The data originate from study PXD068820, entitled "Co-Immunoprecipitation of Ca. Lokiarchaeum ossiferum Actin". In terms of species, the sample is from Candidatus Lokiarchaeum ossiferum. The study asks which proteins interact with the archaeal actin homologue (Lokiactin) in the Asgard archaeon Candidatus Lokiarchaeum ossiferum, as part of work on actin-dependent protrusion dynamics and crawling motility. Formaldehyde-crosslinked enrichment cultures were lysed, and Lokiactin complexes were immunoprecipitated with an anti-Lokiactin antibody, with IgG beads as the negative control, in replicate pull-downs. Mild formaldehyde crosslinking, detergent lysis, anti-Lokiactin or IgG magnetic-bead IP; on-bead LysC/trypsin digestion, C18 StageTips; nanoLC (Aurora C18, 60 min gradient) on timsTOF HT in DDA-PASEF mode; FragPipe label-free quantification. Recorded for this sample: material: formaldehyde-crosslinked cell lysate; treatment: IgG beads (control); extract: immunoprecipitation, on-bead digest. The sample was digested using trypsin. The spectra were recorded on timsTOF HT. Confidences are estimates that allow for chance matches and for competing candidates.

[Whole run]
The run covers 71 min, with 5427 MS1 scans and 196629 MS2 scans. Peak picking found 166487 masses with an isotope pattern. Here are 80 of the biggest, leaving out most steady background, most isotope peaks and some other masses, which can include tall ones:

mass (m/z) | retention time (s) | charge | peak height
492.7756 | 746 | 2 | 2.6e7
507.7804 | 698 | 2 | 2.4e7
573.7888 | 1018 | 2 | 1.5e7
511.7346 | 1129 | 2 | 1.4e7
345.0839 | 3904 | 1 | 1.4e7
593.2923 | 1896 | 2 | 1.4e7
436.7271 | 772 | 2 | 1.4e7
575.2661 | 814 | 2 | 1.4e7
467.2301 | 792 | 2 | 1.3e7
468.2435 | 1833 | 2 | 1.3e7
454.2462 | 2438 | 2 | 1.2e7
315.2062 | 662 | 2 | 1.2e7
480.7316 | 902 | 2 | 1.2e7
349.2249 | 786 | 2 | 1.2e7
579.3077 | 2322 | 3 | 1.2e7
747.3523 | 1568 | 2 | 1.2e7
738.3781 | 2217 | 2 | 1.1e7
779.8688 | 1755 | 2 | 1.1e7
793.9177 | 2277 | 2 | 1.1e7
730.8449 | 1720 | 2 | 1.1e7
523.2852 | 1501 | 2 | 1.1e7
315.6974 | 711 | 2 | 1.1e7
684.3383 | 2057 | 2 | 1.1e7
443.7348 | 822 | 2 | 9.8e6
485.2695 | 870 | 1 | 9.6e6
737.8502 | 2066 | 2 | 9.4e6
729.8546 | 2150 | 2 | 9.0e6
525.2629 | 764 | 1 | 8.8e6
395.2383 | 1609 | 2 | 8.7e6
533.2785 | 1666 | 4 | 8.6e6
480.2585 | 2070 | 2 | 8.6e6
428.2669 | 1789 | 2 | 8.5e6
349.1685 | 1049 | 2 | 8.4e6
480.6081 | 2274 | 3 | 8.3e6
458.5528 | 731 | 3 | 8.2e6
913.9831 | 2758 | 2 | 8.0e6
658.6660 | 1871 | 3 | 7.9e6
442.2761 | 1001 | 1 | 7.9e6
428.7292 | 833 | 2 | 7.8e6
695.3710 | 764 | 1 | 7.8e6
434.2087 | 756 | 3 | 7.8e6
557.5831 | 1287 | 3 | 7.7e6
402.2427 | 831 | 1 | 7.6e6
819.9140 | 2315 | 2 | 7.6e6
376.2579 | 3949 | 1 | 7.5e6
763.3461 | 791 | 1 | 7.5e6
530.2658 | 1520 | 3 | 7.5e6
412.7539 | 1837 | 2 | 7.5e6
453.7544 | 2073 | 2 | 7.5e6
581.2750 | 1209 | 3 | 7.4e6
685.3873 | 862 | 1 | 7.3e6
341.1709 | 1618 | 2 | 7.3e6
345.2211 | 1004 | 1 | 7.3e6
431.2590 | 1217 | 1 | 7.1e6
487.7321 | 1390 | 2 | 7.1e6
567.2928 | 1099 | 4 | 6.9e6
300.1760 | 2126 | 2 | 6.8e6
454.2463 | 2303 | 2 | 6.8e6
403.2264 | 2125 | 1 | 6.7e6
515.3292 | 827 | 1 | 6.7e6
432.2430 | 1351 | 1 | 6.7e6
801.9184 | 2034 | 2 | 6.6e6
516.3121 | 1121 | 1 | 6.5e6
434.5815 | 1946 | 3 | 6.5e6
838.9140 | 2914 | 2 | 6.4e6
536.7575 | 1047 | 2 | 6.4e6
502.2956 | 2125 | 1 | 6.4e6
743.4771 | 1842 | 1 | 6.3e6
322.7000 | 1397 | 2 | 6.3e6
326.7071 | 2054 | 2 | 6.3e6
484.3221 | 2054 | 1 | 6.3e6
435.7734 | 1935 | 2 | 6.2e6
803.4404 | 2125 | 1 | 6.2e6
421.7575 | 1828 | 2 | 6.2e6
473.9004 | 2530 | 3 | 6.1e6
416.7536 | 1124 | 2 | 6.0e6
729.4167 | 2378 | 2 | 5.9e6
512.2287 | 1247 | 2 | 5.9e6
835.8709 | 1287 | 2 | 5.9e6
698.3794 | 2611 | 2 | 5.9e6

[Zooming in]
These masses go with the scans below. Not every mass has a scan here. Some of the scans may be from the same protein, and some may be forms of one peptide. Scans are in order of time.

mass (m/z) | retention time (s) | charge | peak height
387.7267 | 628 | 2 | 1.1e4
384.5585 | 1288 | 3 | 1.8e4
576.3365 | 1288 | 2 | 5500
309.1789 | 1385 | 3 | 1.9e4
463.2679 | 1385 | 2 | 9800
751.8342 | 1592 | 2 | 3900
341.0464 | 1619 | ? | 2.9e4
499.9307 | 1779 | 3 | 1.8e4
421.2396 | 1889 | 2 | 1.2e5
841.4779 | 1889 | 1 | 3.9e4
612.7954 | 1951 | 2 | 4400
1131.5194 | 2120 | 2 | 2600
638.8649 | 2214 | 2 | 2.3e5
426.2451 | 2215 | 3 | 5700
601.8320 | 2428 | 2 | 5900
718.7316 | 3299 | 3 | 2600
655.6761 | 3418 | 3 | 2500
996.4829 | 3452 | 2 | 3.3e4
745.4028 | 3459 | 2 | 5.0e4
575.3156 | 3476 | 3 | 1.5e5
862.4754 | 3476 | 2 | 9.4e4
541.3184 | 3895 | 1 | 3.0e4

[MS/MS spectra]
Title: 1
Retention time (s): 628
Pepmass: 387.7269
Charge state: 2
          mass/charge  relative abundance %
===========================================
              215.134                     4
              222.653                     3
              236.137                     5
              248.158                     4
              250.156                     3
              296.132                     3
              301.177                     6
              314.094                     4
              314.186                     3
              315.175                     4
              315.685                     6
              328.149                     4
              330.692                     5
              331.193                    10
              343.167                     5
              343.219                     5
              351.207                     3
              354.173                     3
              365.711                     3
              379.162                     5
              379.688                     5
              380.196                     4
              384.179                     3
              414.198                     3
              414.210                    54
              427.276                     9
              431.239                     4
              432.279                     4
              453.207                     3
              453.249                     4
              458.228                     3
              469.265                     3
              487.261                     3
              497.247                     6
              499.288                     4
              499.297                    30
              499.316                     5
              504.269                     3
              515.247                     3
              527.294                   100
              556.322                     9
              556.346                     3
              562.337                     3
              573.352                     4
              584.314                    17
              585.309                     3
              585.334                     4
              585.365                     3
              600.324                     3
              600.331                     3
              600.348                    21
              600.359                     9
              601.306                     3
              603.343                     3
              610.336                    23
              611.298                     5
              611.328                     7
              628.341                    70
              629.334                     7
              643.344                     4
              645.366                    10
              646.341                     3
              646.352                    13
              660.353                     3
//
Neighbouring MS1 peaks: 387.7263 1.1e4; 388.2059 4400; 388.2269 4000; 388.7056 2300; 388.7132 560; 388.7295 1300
Peptide: GREAITK
ID confidence: 50%
Other contenders: something else 50%
Explained peaks: 248.158 [y2], 315.175 [a3], 343.167 [b3], 414.210 [b4], 432.279 [y4], 499.297 [a5], 527.294 [b5], 600.348 [a6], 610.336 [b6-H2O], 628.341 [b6]

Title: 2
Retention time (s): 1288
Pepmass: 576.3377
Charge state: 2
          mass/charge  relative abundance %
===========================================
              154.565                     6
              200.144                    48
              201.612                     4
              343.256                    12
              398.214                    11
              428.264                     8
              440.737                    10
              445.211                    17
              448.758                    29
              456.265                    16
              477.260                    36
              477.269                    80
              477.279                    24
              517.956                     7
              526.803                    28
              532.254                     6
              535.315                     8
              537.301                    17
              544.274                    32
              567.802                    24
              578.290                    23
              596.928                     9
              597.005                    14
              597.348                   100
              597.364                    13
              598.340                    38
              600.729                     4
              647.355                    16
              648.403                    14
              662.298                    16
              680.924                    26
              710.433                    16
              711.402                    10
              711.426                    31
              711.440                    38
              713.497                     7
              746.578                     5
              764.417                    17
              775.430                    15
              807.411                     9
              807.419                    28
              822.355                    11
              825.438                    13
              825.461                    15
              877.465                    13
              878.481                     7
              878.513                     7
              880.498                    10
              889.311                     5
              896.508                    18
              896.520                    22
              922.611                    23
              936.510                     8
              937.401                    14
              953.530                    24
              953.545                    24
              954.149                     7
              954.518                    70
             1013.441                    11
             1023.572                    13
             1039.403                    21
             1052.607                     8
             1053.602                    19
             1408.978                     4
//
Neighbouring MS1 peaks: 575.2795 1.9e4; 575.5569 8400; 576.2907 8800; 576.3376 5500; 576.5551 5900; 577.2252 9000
Peptide: VVGWIAHNKK
ID confidence: 99%
Other contenders: none
Explained peaks: 448.758 [y7²⁺], 477.269 [y8²⁺], 526.803 [y9²⁺], 597.348 [y5], 710.433 [y6], 877.465 [b8], 896.508 [y7], 936.510 [y8-NH3], 953.530 [y8], 1052.607 [y9]

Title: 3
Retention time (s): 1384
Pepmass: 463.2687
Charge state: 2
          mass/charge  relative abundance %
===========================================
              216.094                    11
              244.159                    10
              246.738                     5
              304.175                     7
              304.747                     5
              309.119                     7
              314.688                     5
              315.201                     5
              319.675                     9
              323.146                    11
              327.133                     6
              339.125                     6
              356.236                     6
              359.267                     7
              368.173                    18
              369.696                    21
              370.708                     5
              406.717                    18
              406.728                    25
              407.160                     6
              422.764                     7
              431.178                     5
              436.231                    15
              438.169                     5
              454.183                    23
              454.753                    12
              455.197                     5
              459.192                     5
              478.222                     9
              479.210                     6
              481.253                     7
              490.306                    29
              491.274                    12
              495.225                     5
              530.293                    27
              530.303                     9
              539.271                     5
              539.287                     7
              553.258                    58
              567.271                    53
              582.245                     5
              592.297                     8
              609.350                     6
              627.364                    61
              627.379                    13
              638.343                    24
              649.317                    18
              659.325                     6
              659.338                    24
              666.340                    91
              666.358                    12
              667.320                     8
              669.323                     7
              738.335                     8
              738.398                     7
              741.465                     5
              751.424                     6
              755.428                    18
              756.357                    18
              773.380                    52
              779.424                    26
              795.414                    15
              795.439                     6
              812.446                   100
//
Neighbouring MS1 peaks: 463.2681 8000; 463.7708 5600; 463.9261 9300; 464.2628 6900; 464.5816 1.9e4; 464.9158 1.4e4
Peptide: IGQHMVLK
ID confidence: 99%
Other contenders: none
Explained peaks: 323.146 [int. GQH], 359.267 [y3], 368.173 [int. HMV], 406.728 [y7²⁺], 436.231 [b4], 454.753 [parent-NH3²⁺], 490.306 [y4], 567.271 [b5], 627.364 [y5], 638.343 [a6], 649.317 [b6-NH3], 666.340 [b6], 738.398 [y6-NH3], 755.428 [y6], 779.424 [b7], 795.414 [y7-NH3], 812.446 [y7]

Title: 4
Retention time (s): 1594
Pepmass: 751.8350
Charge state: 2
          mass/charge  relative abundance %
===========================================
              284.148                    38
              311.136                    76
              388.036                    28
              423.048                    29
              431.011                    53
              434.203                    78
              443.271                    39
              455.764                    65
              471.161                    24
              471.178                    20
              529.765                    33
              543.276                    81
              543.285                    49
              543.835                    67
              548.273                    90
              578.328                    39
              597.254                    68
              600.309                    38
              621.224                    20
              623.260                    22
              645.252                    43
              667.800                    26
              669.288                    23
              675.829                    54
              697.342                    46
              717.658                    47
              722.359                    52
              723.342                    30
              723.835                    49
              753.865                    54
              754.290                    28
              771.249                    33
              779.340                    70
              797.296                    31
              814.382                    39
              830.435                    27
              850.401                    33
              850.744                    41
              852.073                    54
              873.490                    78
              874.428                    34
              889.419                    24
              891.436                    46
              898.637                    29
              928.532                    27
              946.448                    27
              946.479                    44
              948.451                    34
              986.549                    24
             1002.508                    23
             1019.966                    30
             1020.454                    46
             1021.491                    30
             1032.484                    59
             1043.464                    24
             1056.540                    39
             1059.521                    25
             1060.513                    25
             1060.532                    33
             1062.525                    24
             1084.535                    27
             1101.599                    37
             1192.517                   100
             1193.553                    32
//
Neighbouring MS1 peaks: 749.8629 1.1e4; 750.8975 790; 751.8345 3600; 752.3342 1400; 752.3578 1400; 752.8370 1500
Peptide: FYC[Carbamidomethyl]SDNGQAEIAK
ID confidence: 90%
Other contenders: none
Explained peaks: 311.136 [b2], 471.178 [b3], 669.288 [y12-H2O²⁺], 830.435 [y8], 1032.484 [y10], 1192.517 [y11]

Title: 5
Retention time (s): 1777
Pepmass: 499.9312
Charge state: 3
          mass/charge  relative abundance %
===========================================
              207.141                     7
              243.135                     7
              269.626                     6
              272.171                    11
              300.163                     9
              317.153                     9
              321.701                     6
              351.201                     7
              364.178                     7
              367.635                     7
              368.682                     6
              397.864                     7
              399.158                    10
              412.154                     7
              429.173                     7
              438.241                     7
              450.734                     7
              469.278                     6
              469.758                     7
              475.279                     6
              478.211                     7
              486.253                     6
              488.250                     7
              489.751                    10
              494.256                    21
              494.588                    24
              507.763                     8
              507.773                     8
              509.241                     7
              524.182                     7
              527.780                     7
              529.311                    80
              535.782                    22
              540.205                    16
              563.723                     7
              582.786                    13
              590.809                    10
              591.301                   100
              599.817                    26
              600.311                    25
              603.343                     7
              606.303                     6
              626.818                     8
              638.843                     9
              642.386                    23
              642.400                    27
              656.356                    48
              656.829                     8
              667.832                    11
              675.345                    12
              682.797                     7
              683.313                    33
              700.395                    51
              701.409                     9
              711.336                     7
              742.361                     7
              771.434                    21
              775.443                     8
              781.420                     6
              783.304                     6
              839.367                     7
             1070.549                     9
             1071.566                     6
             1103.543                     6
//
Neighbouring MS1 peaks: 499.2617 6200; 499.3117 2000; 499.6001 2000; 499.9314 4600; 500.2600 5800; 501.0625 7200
Peptide: SSHSLGNLPQNTLK selected as M+2
ID confidence: 70%
Other contenders: SSHSLGN[Deamidated]LPQNTLK selected as M+1 5%; something else 25%
Explained peaks (top candidate): 399.158 [b4], 475.279 [y4], 603.343 [y5], 675.345 [b13²⁺], 683.313 [b7], 700.395 [y6]

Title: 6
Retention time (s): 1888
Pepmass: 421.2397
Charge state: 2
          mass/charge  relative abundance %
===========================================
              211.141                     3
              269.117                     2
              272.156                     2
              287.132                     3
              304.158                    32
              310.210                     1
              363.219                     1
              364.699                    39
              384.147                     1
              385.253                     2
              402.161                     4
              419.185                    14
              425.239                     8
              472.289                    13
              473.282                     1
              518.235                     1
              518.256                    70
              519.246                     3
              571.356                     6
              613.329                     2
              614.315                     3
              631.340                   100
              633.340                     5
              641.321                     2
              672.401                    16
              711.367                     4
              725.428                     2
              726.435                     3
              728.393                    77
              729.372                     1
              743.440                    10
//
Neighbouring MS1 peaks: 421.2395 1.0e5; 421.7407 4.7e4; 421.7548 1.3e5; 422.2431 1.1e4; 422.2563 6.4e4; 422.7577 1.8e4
Peptide: IPLVDER
ID confidence: 99%
Other contenders: none
Explained peaks: 211.141 [b2], 287.132 [y2-NH3], 304.158 [y2], 310.210 [int. PLV], 364.699 [y6²⁺], 402.161 [y3-NH3], 419.185 [y3], 425.239 [int. PLVD], 518.256 [y4], 613.329 [y5-H2O], 614.315 [y5-NH3], 631.340 [y5], 711.367 [y6-NH3], 728.393 [y6]
Likely also present: VATVSLPR, 2+, precursor 421.76. Ions: 385.253 [y3], 472.289 [y4], 571.356 [y5], 672.401 [y6], 743.440 [y7]

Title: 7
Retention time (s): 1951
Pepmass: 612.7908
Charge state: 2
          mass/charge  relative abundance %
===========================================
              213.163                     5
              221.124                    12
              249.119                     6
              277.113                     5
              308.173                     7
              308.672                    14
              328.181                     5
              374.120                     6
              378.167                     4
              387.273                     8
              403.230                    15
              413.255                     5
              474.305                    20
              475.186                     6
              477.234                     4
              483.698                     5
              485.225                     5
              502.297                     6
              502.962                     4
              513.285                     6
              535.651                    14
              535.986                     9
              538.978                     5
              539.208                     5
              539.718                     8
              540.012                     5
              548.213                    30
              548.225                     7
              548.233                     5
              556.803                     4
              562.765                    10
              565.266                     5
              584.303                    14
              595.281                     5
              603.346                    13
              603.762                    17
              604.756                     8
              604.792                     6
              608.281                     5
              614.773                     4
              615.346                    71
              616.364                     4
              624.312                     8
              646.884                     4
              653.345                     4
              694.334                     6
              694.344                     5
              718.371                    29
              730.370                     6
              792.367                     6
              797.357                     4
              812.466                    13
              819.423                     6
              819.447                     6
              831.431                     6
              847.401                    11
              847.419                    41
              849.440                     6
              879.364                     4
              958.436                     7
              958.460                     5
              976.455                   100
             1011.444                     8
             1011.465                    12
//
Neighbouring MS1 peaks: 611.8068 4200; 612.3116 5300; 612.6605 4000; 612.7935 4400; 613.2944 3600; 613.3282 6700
Peptide: TFEEDESVIR
ID confidence: 99%
Other contenders: none
Explained peaks: 249.119 [b2], 374.120 [int. EED], 378.167 [b3], 387.273 [y3], 474.305 [y4], 603.346 [y5], 718.371 [y6], 847.419 [y7], 958.436 [y8-H2O], 976.455 [y8]

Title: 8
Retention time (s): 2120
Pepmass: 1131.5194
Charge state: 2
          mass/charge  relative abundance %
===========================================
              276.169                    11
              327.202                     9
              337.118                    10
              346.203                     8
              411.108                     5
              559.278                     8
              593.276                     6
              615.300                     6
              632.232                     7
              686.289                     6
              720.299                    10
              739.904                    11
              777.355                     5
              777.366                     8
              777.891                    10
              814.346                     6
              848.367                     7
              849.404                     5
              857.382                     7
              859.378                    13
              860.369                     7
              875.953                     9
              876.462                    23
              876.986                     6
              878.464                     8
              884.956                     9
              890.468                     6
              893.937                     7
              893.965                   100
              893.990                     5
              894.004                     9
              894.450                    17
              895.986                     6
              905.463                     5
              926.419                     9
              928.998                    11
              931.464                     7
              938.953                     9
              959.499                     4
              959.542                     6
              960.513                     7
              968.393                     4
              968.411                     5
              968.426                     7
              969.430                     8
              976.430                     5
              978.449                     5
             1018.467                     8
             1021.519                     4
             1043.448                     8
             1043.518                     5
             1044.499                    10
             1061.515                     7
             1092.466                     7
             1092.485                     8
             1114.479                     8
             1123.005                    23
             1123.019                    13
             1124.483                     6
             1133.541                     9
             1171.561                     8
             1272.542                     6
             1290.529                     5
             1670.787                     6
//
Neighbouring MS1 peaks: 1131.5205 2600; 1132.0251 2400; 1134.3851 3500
Peptide: NIVSNSDELAQDGAAGQDMAQK
ID confidence: 90%
Other contenders: none
Explained peaks: 327.202 [b3], 346.203 [y3], 615.300 [b6], 777.355 [y7], 859.378 [b8], 968.426 [y19²⁺], 1043.518 [b10], 1123.005 [parent-NH3²⁺], 1171.561 [b11], 1272.542 [y13-H2O], 1670.787 [b17]

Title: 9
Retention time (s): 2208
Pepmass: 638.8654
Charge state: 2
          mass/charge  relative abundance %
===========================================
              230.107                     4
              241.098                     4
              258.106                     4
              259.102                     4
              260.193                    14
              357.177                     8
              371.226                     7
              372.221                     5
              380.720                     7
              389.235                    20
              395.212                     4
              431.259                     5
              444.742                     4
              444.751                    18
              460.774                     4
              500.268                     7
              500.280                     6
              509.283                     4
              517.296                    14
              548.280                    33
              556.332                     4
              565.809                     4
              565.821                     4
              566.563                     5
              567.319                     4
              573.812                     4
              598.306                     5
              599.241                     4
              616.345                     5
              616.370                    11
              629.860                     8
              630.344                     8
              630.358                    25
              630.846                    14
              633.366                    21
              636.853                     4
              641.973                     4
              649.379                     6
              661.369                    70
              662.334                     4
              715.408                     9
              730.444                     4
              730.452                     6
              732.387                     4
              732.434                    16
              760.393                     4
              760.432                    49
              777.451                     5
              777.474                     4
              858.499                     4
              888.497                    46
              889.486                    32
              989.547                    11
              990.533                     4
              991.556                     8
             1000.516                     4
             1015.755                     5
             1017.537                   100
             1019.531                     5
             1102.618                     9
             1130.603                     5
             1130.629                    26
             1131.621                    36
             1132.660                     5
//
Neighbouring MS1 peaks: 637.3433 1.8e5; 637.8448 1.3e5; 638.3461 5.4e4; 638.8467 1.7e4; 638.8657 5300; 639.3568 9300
Peptide: RVYEIVQELK
ID confidence: 99%
Other contenders: none
Explained peaks: 258.106 [int. QE], 260.193 [y2], 357.177 [int. VQE], 371.226 [y3-H2O], 380.720 [b6²⁺], 389.235 [y3], 444.751 [b7²⁺], 500.268 [y4-NH3], 517.296 [y4], 548.280 [b4], 565.809 [b9²⁺], 616.370 [y5], 629.860 [parent-H2O²⁺], 630.358 [parent-NH3²⁺], 661.369 [b5], 732.434 [a6], 760.432 [b6], 858.499 [y7], 888.497 [b7], 989.547 [a8], 1000.516 [b8-NH3], 1017.537 [b8], 1102.618 [y9-H2O], 1130.629 [b9]

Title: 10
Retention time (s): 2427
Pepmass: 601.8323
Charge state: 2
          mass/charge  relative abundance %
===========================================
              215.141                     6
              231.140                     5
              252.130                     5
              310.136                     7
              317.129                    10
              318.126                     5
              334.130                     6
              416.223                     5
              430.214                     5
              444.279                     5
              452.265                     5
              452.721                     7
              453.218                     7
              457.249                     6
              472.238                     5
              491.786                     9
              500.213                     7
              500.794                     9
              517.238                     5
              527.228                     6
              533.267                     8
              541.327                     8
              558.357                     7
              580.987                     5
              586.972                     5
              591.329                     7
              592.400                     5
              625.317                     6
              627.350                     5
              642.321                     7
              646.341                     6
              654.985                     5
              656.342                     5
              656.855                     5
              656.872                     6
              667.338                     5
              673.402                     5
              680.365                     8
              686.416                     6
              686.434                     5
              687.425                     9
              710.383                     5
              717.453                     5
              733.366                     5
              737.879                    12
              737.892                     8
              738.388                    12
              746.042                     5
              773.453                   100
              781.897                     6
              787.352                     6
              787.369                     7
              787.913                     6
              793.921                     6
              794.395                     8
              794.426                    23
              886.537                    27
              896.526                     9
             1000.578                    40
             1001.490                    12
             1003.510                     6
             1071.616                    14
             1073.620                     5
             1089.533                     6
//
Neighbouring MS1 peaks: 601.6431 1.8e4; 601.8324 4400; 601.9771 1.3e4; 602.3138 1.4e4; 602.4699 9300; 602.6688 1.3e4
Peptide: MANLSQQLGIK
ID confidence: 99%
Other contenders: none
Explained peaks: 317.129 [b3], 430.214 [b4], 491.786 [y9-H2O²⁺], 500.213 [b5-NH3], 500.794 [y9²⁺], 517.238 [b5], 541.327 [y5-NH3], 558.357 [y5], 686.416 [y6], 773.453 [y7], 886.537 [y8], 1000.578 [y9], 1071.616 [y10]

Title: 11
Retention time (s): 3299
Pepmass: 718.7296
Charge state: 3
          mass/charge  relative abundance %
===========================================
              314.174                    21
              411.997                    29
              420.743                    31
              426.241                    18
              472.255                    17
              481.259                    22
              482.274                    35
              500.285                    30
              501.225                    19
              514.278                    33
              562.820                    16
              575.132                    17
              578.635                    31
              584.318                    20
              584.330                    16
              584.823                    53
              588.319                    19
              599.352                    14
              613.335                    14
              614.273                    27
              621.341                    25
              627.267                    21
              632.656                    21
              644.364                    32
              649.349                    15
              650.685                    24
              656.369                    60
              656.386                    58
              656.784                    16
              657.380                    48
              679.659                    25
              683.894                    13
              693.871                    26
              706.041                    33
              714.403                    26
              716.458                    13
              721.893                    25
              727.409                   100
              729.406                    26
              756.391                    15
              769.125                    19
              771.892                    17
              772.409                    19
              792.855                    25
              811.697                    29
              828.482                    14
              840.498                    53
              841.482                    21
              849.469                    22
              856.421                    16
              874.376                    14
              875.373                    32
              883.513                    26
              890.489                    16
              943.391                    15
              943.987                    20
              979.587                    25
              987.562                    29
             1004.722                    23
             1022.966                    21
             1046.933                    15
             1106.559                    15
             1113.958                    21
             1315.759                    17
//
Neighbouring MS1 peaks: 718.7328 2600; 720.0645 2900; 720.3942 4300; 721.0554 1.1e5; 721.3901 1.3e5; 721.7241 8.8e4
Peptide: LRPVDSLTDGIFIAGVAQGPK
ID confidence: 90%
Other contenders: none
Explained peaks: 420.743 [y9²⁺], 500.285 [y5], 584.318 [b11²⁺], 599.352 [y6], 649.349 [b12-NH3²⁺], 656.369 [y7], 714.403 [b13²⁺], 727.409 [y8], 840.498 [y9], 987.562 [y10]

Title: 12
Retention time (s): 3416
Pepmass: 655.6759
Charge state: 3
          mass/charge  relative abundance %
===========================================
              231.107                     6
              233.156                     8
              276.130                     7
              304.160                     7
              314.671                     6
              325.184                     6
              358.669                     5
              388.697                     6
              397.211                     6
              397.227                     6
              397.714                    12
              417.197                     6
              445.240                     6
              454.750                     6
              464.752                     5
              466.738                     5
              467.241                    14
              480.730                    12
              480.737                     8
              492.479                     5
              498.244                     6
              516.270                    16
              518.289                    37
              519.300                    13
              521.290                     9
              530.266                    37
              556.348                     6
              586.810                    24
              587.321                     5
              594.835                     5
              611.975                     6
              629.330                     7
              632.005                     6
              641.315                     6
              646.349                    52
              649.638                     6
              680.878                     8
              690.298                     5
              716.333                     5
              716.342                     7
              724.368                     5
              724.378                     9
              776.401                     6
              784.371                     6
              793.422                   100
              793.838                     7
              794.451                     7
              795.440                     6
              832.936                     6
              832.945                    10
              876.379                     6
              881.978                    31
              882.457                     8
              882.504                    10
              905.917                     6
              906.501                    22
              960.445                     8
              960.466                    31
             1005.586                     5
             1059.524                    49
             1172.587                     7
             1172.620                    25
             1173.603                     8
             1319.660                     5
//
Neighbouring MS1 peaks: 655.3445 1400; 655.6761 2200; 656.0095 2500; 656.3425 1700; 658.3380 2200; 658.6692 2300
Peptide: AMVEREPFVIFQLTER
ID confidence: 99%
Other contenders: none
Explained peaks: 304.160 [y2], 314.671 [y5-H2O²⁺], 358.669 [b6²⁺], 388.697 [y6-NH3²⁺], 397.211 [y6²⁺], 445.240 [y7-NH3²⁺], 480.737 [b8²⁺], 518.289 [y4], 530.266 [b9²⁺], 586.810 [b10²⁺], 629.330 [y5-NH3], 646.349 [y5], 680.878 [y11-H2O²⁺], 716.342 [b6], 724.378 [b12²⁺], 776.401 [y6-NH3], 793.422 [y6], 881.978 [y14²⁺], 906.501 [y7], 960.466 [b8], 1005.586 [y8], 1059.524 [b9], 1172.620 [b10], 1319.660 [b11]

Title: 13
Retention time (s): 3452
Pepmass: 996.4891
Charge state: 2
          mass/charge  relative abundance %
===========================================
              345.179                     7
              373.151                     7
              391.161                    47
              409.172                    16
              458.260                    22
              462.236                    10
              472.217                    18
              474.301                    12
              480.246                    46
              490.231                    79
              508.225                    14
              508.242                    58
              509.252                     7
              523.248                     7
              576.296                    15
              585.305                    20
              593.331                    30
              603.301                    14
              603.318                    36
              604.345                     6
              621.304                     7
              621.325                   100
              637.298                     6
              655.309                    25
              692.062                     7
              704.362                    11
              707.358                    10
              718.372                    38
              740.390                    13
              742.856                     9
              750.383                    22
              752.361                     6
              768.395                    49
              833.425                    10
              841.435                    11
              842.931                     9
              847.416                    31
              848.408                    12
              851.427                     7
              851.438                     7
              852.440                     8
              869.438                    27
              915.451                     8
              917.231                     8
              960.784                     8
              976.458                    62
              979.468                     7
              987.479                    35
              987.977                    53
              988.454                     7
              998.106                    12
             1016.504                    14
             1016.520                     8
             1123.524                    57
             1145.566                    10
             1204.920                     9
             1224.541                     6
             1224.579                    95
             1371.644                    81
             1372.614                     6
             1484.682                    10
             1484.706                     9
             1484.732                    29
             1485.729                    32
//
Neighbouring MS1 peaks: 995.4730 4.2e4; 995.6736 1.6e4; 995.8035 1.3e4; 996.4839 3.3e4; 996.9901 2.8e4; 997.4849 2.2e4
Relative to scan 7, this peptide measures about 767.40 Da heavier. Shared peaks include scan 7's y4, y6, y7 and y8. Moved by the same mass: that scan's b2 to 1016.504 (b9 here), b3 to 1145.566 (b10 here).
Peptide: YGSTVIFTFEEDESVIR
ID confidence: 99%
Other contenders: none
Explained peaks: 345.179 [int. GSTV], 391.161 [b4-H2O], 409.172 [b4], 474.301 [y4], 480.246 [a5], 490.231 [b5-H2O], 508.242 [b5], 593.331 [a6], 603.318 [b6-H2O], 621.325 [b6], 718.372 [y6], 742.856 [y12²⁺], 750.383 [b7-H2O], 768.395 [b7], 842.931 [y14²⁺], 847.416 [y7], 851.427 [b8-H2O], 869.438 [b8], 976.458 [y8], 987.479 [parent-H2O²⁺], 987.977 [parent-NH3²⁺], 1016.504 [b9], 1123.524 [y9], 1145.566 [b10], 1224.579 [y10], 1371.644 [y11], 1484.732 [y12], 1485.729 [y12 iso1]

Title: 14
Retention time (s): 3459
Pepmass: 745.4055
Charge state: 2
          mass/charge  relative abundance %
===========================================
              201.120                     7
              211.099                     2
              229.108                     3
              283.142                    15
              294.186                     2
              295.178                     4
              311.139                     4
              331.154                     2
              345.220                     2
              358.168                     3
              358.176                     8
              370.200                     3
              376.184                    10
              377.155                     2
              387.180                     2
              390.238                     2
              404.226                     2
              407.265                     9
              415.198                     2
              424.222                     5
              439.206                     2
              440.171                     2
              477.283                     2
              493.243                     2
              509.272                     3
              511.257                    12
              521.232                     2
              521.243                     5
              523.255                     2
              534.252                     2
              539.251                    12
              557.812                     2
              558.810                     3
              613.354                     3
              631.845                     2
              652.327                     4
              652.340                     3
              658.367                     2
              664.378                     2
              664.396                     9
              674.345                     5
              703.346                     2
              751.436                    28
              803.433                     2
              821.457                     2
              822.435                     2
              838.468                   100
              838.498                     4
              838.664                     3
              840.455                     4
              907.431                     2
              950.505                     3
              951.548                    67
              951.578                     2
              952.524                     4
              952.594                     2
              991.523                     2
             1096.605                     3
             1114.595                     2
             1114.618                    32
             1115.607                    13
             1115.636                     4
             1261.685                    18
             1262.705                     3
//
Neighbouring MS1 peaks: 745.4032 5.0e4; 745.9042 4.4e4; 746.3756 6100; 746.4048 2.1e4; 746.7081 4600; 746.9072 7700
Peptide: EVFYISSGSILFK
ID confidence: 99%
Other contenders: none
Explained peaks: 201.120 [a2], 294.186 [y2], 311.139 [int. FY], 358.176 [b3-H2O], 376.184 [b3], 390.238 [y3-NH3], 407.265 [y3], 424.222 [int. FYI], 511.257 [a4], 521.243 [b4-H2O], 539.251 [b4], 557.812 [y10²⁺], 652.340 [b5], 664.396 [y6], 751.436 [y7], 838.468 [y8], 951.548 [y9], 1096.605 [y10-H2O], 1114.618 [y10], 1261.685 [y11]

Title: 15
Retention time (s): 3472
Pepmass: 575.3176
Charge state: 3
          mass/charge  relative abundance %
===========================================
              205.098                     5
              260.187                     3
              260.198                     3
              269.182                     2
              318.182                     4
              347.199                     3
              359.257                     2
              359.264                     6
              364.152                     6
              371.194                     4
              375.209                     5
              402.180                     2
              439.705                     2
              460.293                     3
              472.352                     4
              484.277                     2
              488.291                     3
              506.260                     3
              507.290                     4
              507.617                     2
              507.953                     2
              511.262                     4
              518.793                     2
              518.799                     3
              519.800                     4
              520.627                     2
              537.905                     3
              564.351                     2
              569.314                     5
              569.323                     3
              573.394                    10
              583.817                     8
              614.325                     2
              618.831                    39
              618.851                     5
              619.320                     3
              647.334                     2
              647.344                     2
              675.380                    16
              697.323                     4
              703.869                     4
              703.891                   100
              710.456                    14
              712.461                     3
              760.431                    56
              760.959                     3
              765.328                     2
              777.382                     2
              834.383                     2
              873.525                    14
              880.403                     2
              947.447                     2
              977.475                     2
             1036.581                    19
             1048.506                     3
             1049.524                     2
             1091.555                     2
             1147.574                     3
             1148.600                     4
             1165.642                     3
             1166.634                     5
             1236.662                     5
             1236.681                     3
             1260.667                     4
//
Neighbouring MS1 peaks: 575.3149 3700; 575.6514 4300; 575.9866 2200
Peptide: GFLGLAEYYHTIVLK
ID confidence: 99%
Other contenders: none
Explained peaks: 205.098 [b2], 260.198 [y2], 318.182 [b3], 359.264 [y3], 364.152 [int. AEY], 371.194 [int. GLAE], 375.209 [b4], 402.180 [int. YHT], 460.293 [a5], 472.352 [y4], 488.291 [b5], 507.290 [y13³⁺], 518.793 [y8²⁺], 569.314 [parent-H2O³⁺], 573.394 [y5], 618.831 [y10²⁺], 675.380 [y11²⁺], 703.891 [y12²⁺], 710.456 [y6], 760.431 [y13²⁺], 873.525 [y7], 1036.581 [y8], 1148.600 [y9-NH3], 1165.642 [y9], 1236.662 [y10]

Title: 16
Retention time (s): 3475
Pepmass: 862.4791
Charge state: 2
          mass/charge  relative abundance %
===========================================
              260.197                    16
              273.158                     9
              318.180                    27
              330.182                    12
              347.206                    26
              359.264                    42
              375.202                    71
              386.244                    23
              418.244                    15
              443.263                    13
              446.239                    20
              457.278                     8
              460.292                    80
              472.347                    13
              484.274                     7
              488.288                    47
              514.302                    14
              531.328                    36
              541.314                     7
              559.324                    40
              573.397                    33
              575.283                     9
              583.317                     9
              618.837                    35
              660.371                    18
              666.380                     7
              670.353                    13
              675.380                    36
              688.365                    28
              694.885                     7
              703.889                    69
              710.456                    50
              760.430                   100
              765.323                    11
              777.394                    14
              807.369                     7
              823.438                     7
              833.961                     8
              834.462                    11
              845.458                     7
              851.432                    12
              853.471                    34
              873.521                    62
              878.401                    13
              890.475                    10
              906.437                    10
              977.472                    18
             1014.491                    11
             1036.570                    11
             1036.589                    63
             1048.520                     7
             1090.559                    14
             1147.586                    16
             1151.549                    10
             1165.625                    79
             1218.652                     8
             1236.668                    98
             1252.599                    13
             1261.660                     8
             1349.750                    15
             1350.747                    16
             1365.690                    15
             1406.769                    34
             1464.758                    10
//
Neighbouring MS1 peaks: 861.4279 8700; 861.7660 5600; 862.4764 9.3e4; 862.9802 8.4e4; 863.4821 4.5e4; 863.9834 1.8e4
Same neutral mass as scan 15, in a different charge state and at about the same time. Recurring here: scan 15's y7, y8, y9, y10, y10²⁺, y11²⁺, y12²⁺ and y13²⁺.
Peptide: GFLGLAEYYHTIVLK
ID confidence: 99%
Other contenders: none
Explained peaks: 260.197 [y2], 318.180 [b3], 347.206 [a4], 359.264 [y3], 375.202 [b4], 460.292 [a5], 472.347 [y4], 488.288 [b5], 531.328 [a6], 541.314 [b6-H2O], 559.324 [b6], 573.397 [y5], 583.317 [y9²⁺], 618.837 [y10²⁺], 660.371 [a7], 666.380 [y11-H2O²⁺], 670.353 [b7-H2O], 675.380 [y11²⁺], 688.365 [b7], 694.885 [y12-H2O²⁺], 703.889 [y12²⁺], 710.456 [y6], 760.430 [y13²⁺], 823.438 [a8], 833.961 [y14²⁺], 834.462 [y14²⁺ iso1], 851.432 [b8], 853.471 [parent-H2O²⁺], 873.521 [y7], 1014.491 [b9], 1036.589 [y8], 1151.549 [b10], 1165.625 [y9], 1218.652 [y10-H2O], 1236.668 [y10], 1252.599 [b11], 1349.750 [y11], 1350.747 [y11 iso1], 1365.690 [b12], 1406.769 [y12], 1464.758 [b13]

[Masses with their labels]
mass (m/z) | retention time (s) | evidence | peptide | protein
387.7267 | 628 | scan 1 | GREAITK (uncertain) | apt, if the peptide is right
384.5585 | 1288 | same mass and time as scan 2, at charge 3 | VVGWIAHNKK | Methionine aminopeptidase (A0ABY6I018)
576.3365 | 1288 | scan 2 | VVGWIAHNKK | Methionine aminopeptidase (A0ABY6I018)
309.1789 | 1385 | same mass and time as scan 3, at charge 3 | IGQHMVLK | Methionine aminopeptidase (A0ABY6I018)
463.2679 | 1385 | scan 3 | IGQHMVLK | Methionine aminopeptidase (A0ABY6I018)
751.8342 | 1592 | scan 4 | FYC[Carbamidomethyl]SDNGQAEIAK | CoB--CoM heterodisulfide reductase iron-sulfur subunit A (A0ABY6HLY6)
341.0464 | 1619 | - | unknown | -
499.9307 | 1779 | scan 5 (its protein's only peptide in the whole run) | SSHSLGNLPQNTLK selected as M+2 (uncertain) | MPN domain-containing protein (A0ABY6HMB3), if the peptide is right (rests on one peptide)
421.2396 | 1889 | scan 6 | IPLVDER | Uncharacterized protein (A0ABY6HL61)
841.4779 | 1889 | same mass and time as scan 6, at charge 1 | IPLVDER | Uncharacterized protein (A0ABY6HL61)
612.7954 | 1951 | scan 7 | TFEEDESVIR | Uncharacterized protein (A0ABY6HL61)
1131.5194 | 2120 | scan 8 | NIVSNSDELAQDGAAGQDMAQK | Methyl-accepting chemotaxis protein (A0ABY6HQQ4)
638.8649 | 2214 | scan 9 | RVYEIVQELK | Uncharacterized protein (A0ABY6HL61)
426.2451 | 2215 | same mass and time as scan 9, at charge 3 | RVYEIVQELK | Uncharacterized protein (A0ABY6HL61)
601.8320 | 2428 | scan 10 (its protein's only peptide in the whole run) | MANLSQQLGIK | VWFA domain-containing protein (A0ABY6HTT0) (rests on one peptide)
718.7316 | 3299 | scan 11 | LRPVDSLTDGIFIAGVAQGPK | CoB--CoM heterodisulfide reductase iron-sulfur subunit A (A0ABY6HLY6)
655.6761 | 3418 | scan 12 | AMVEREPFVIFQLTER | DNA topoisomerase 6 subunit B (A0ABY6HPU1)
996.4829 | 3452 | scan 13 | YGSTVIFTFEEDESVIR | Uncharacterized protein (A0ABY6HL61)
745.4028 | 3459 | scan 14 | EVFYISSGSILFK | Uncharacterized protein (A0ABY6HL61)
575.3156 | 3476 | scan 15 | GFLGLAEYYHTIVLK | Uncharacterized protein (A0ABY6HL61)
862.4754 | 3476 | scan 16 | GFLGLAEYYHTIVLK | Uncharacterized protein (A0ABY6HL61)
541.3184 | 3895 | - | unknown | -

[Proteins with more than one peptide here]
- Scans 2 and 3: 2 peptides of Methionine aminopeptidase (NEF87_004454, A0ABY6I018). These scans cover residues 267-276 and 305-312 of its 337 residues.
- Scans 4 and 11: 2 peptides of CoB--CoM heterodisulfide reductase iron-sulfur subunit A (NEF87_000187, A0ABY6HLY6). These scans cover residues 58-70 and 541-561 of its 667 residues.
- Scans 6, 7, 9, 13, 14, 15 and 16: 6 peptides of Uncharacterized protein (NEF87_000420, A0ABY6HL61). These scans cover residues 10-26, 38-69 and 72-84 of its 88 residues.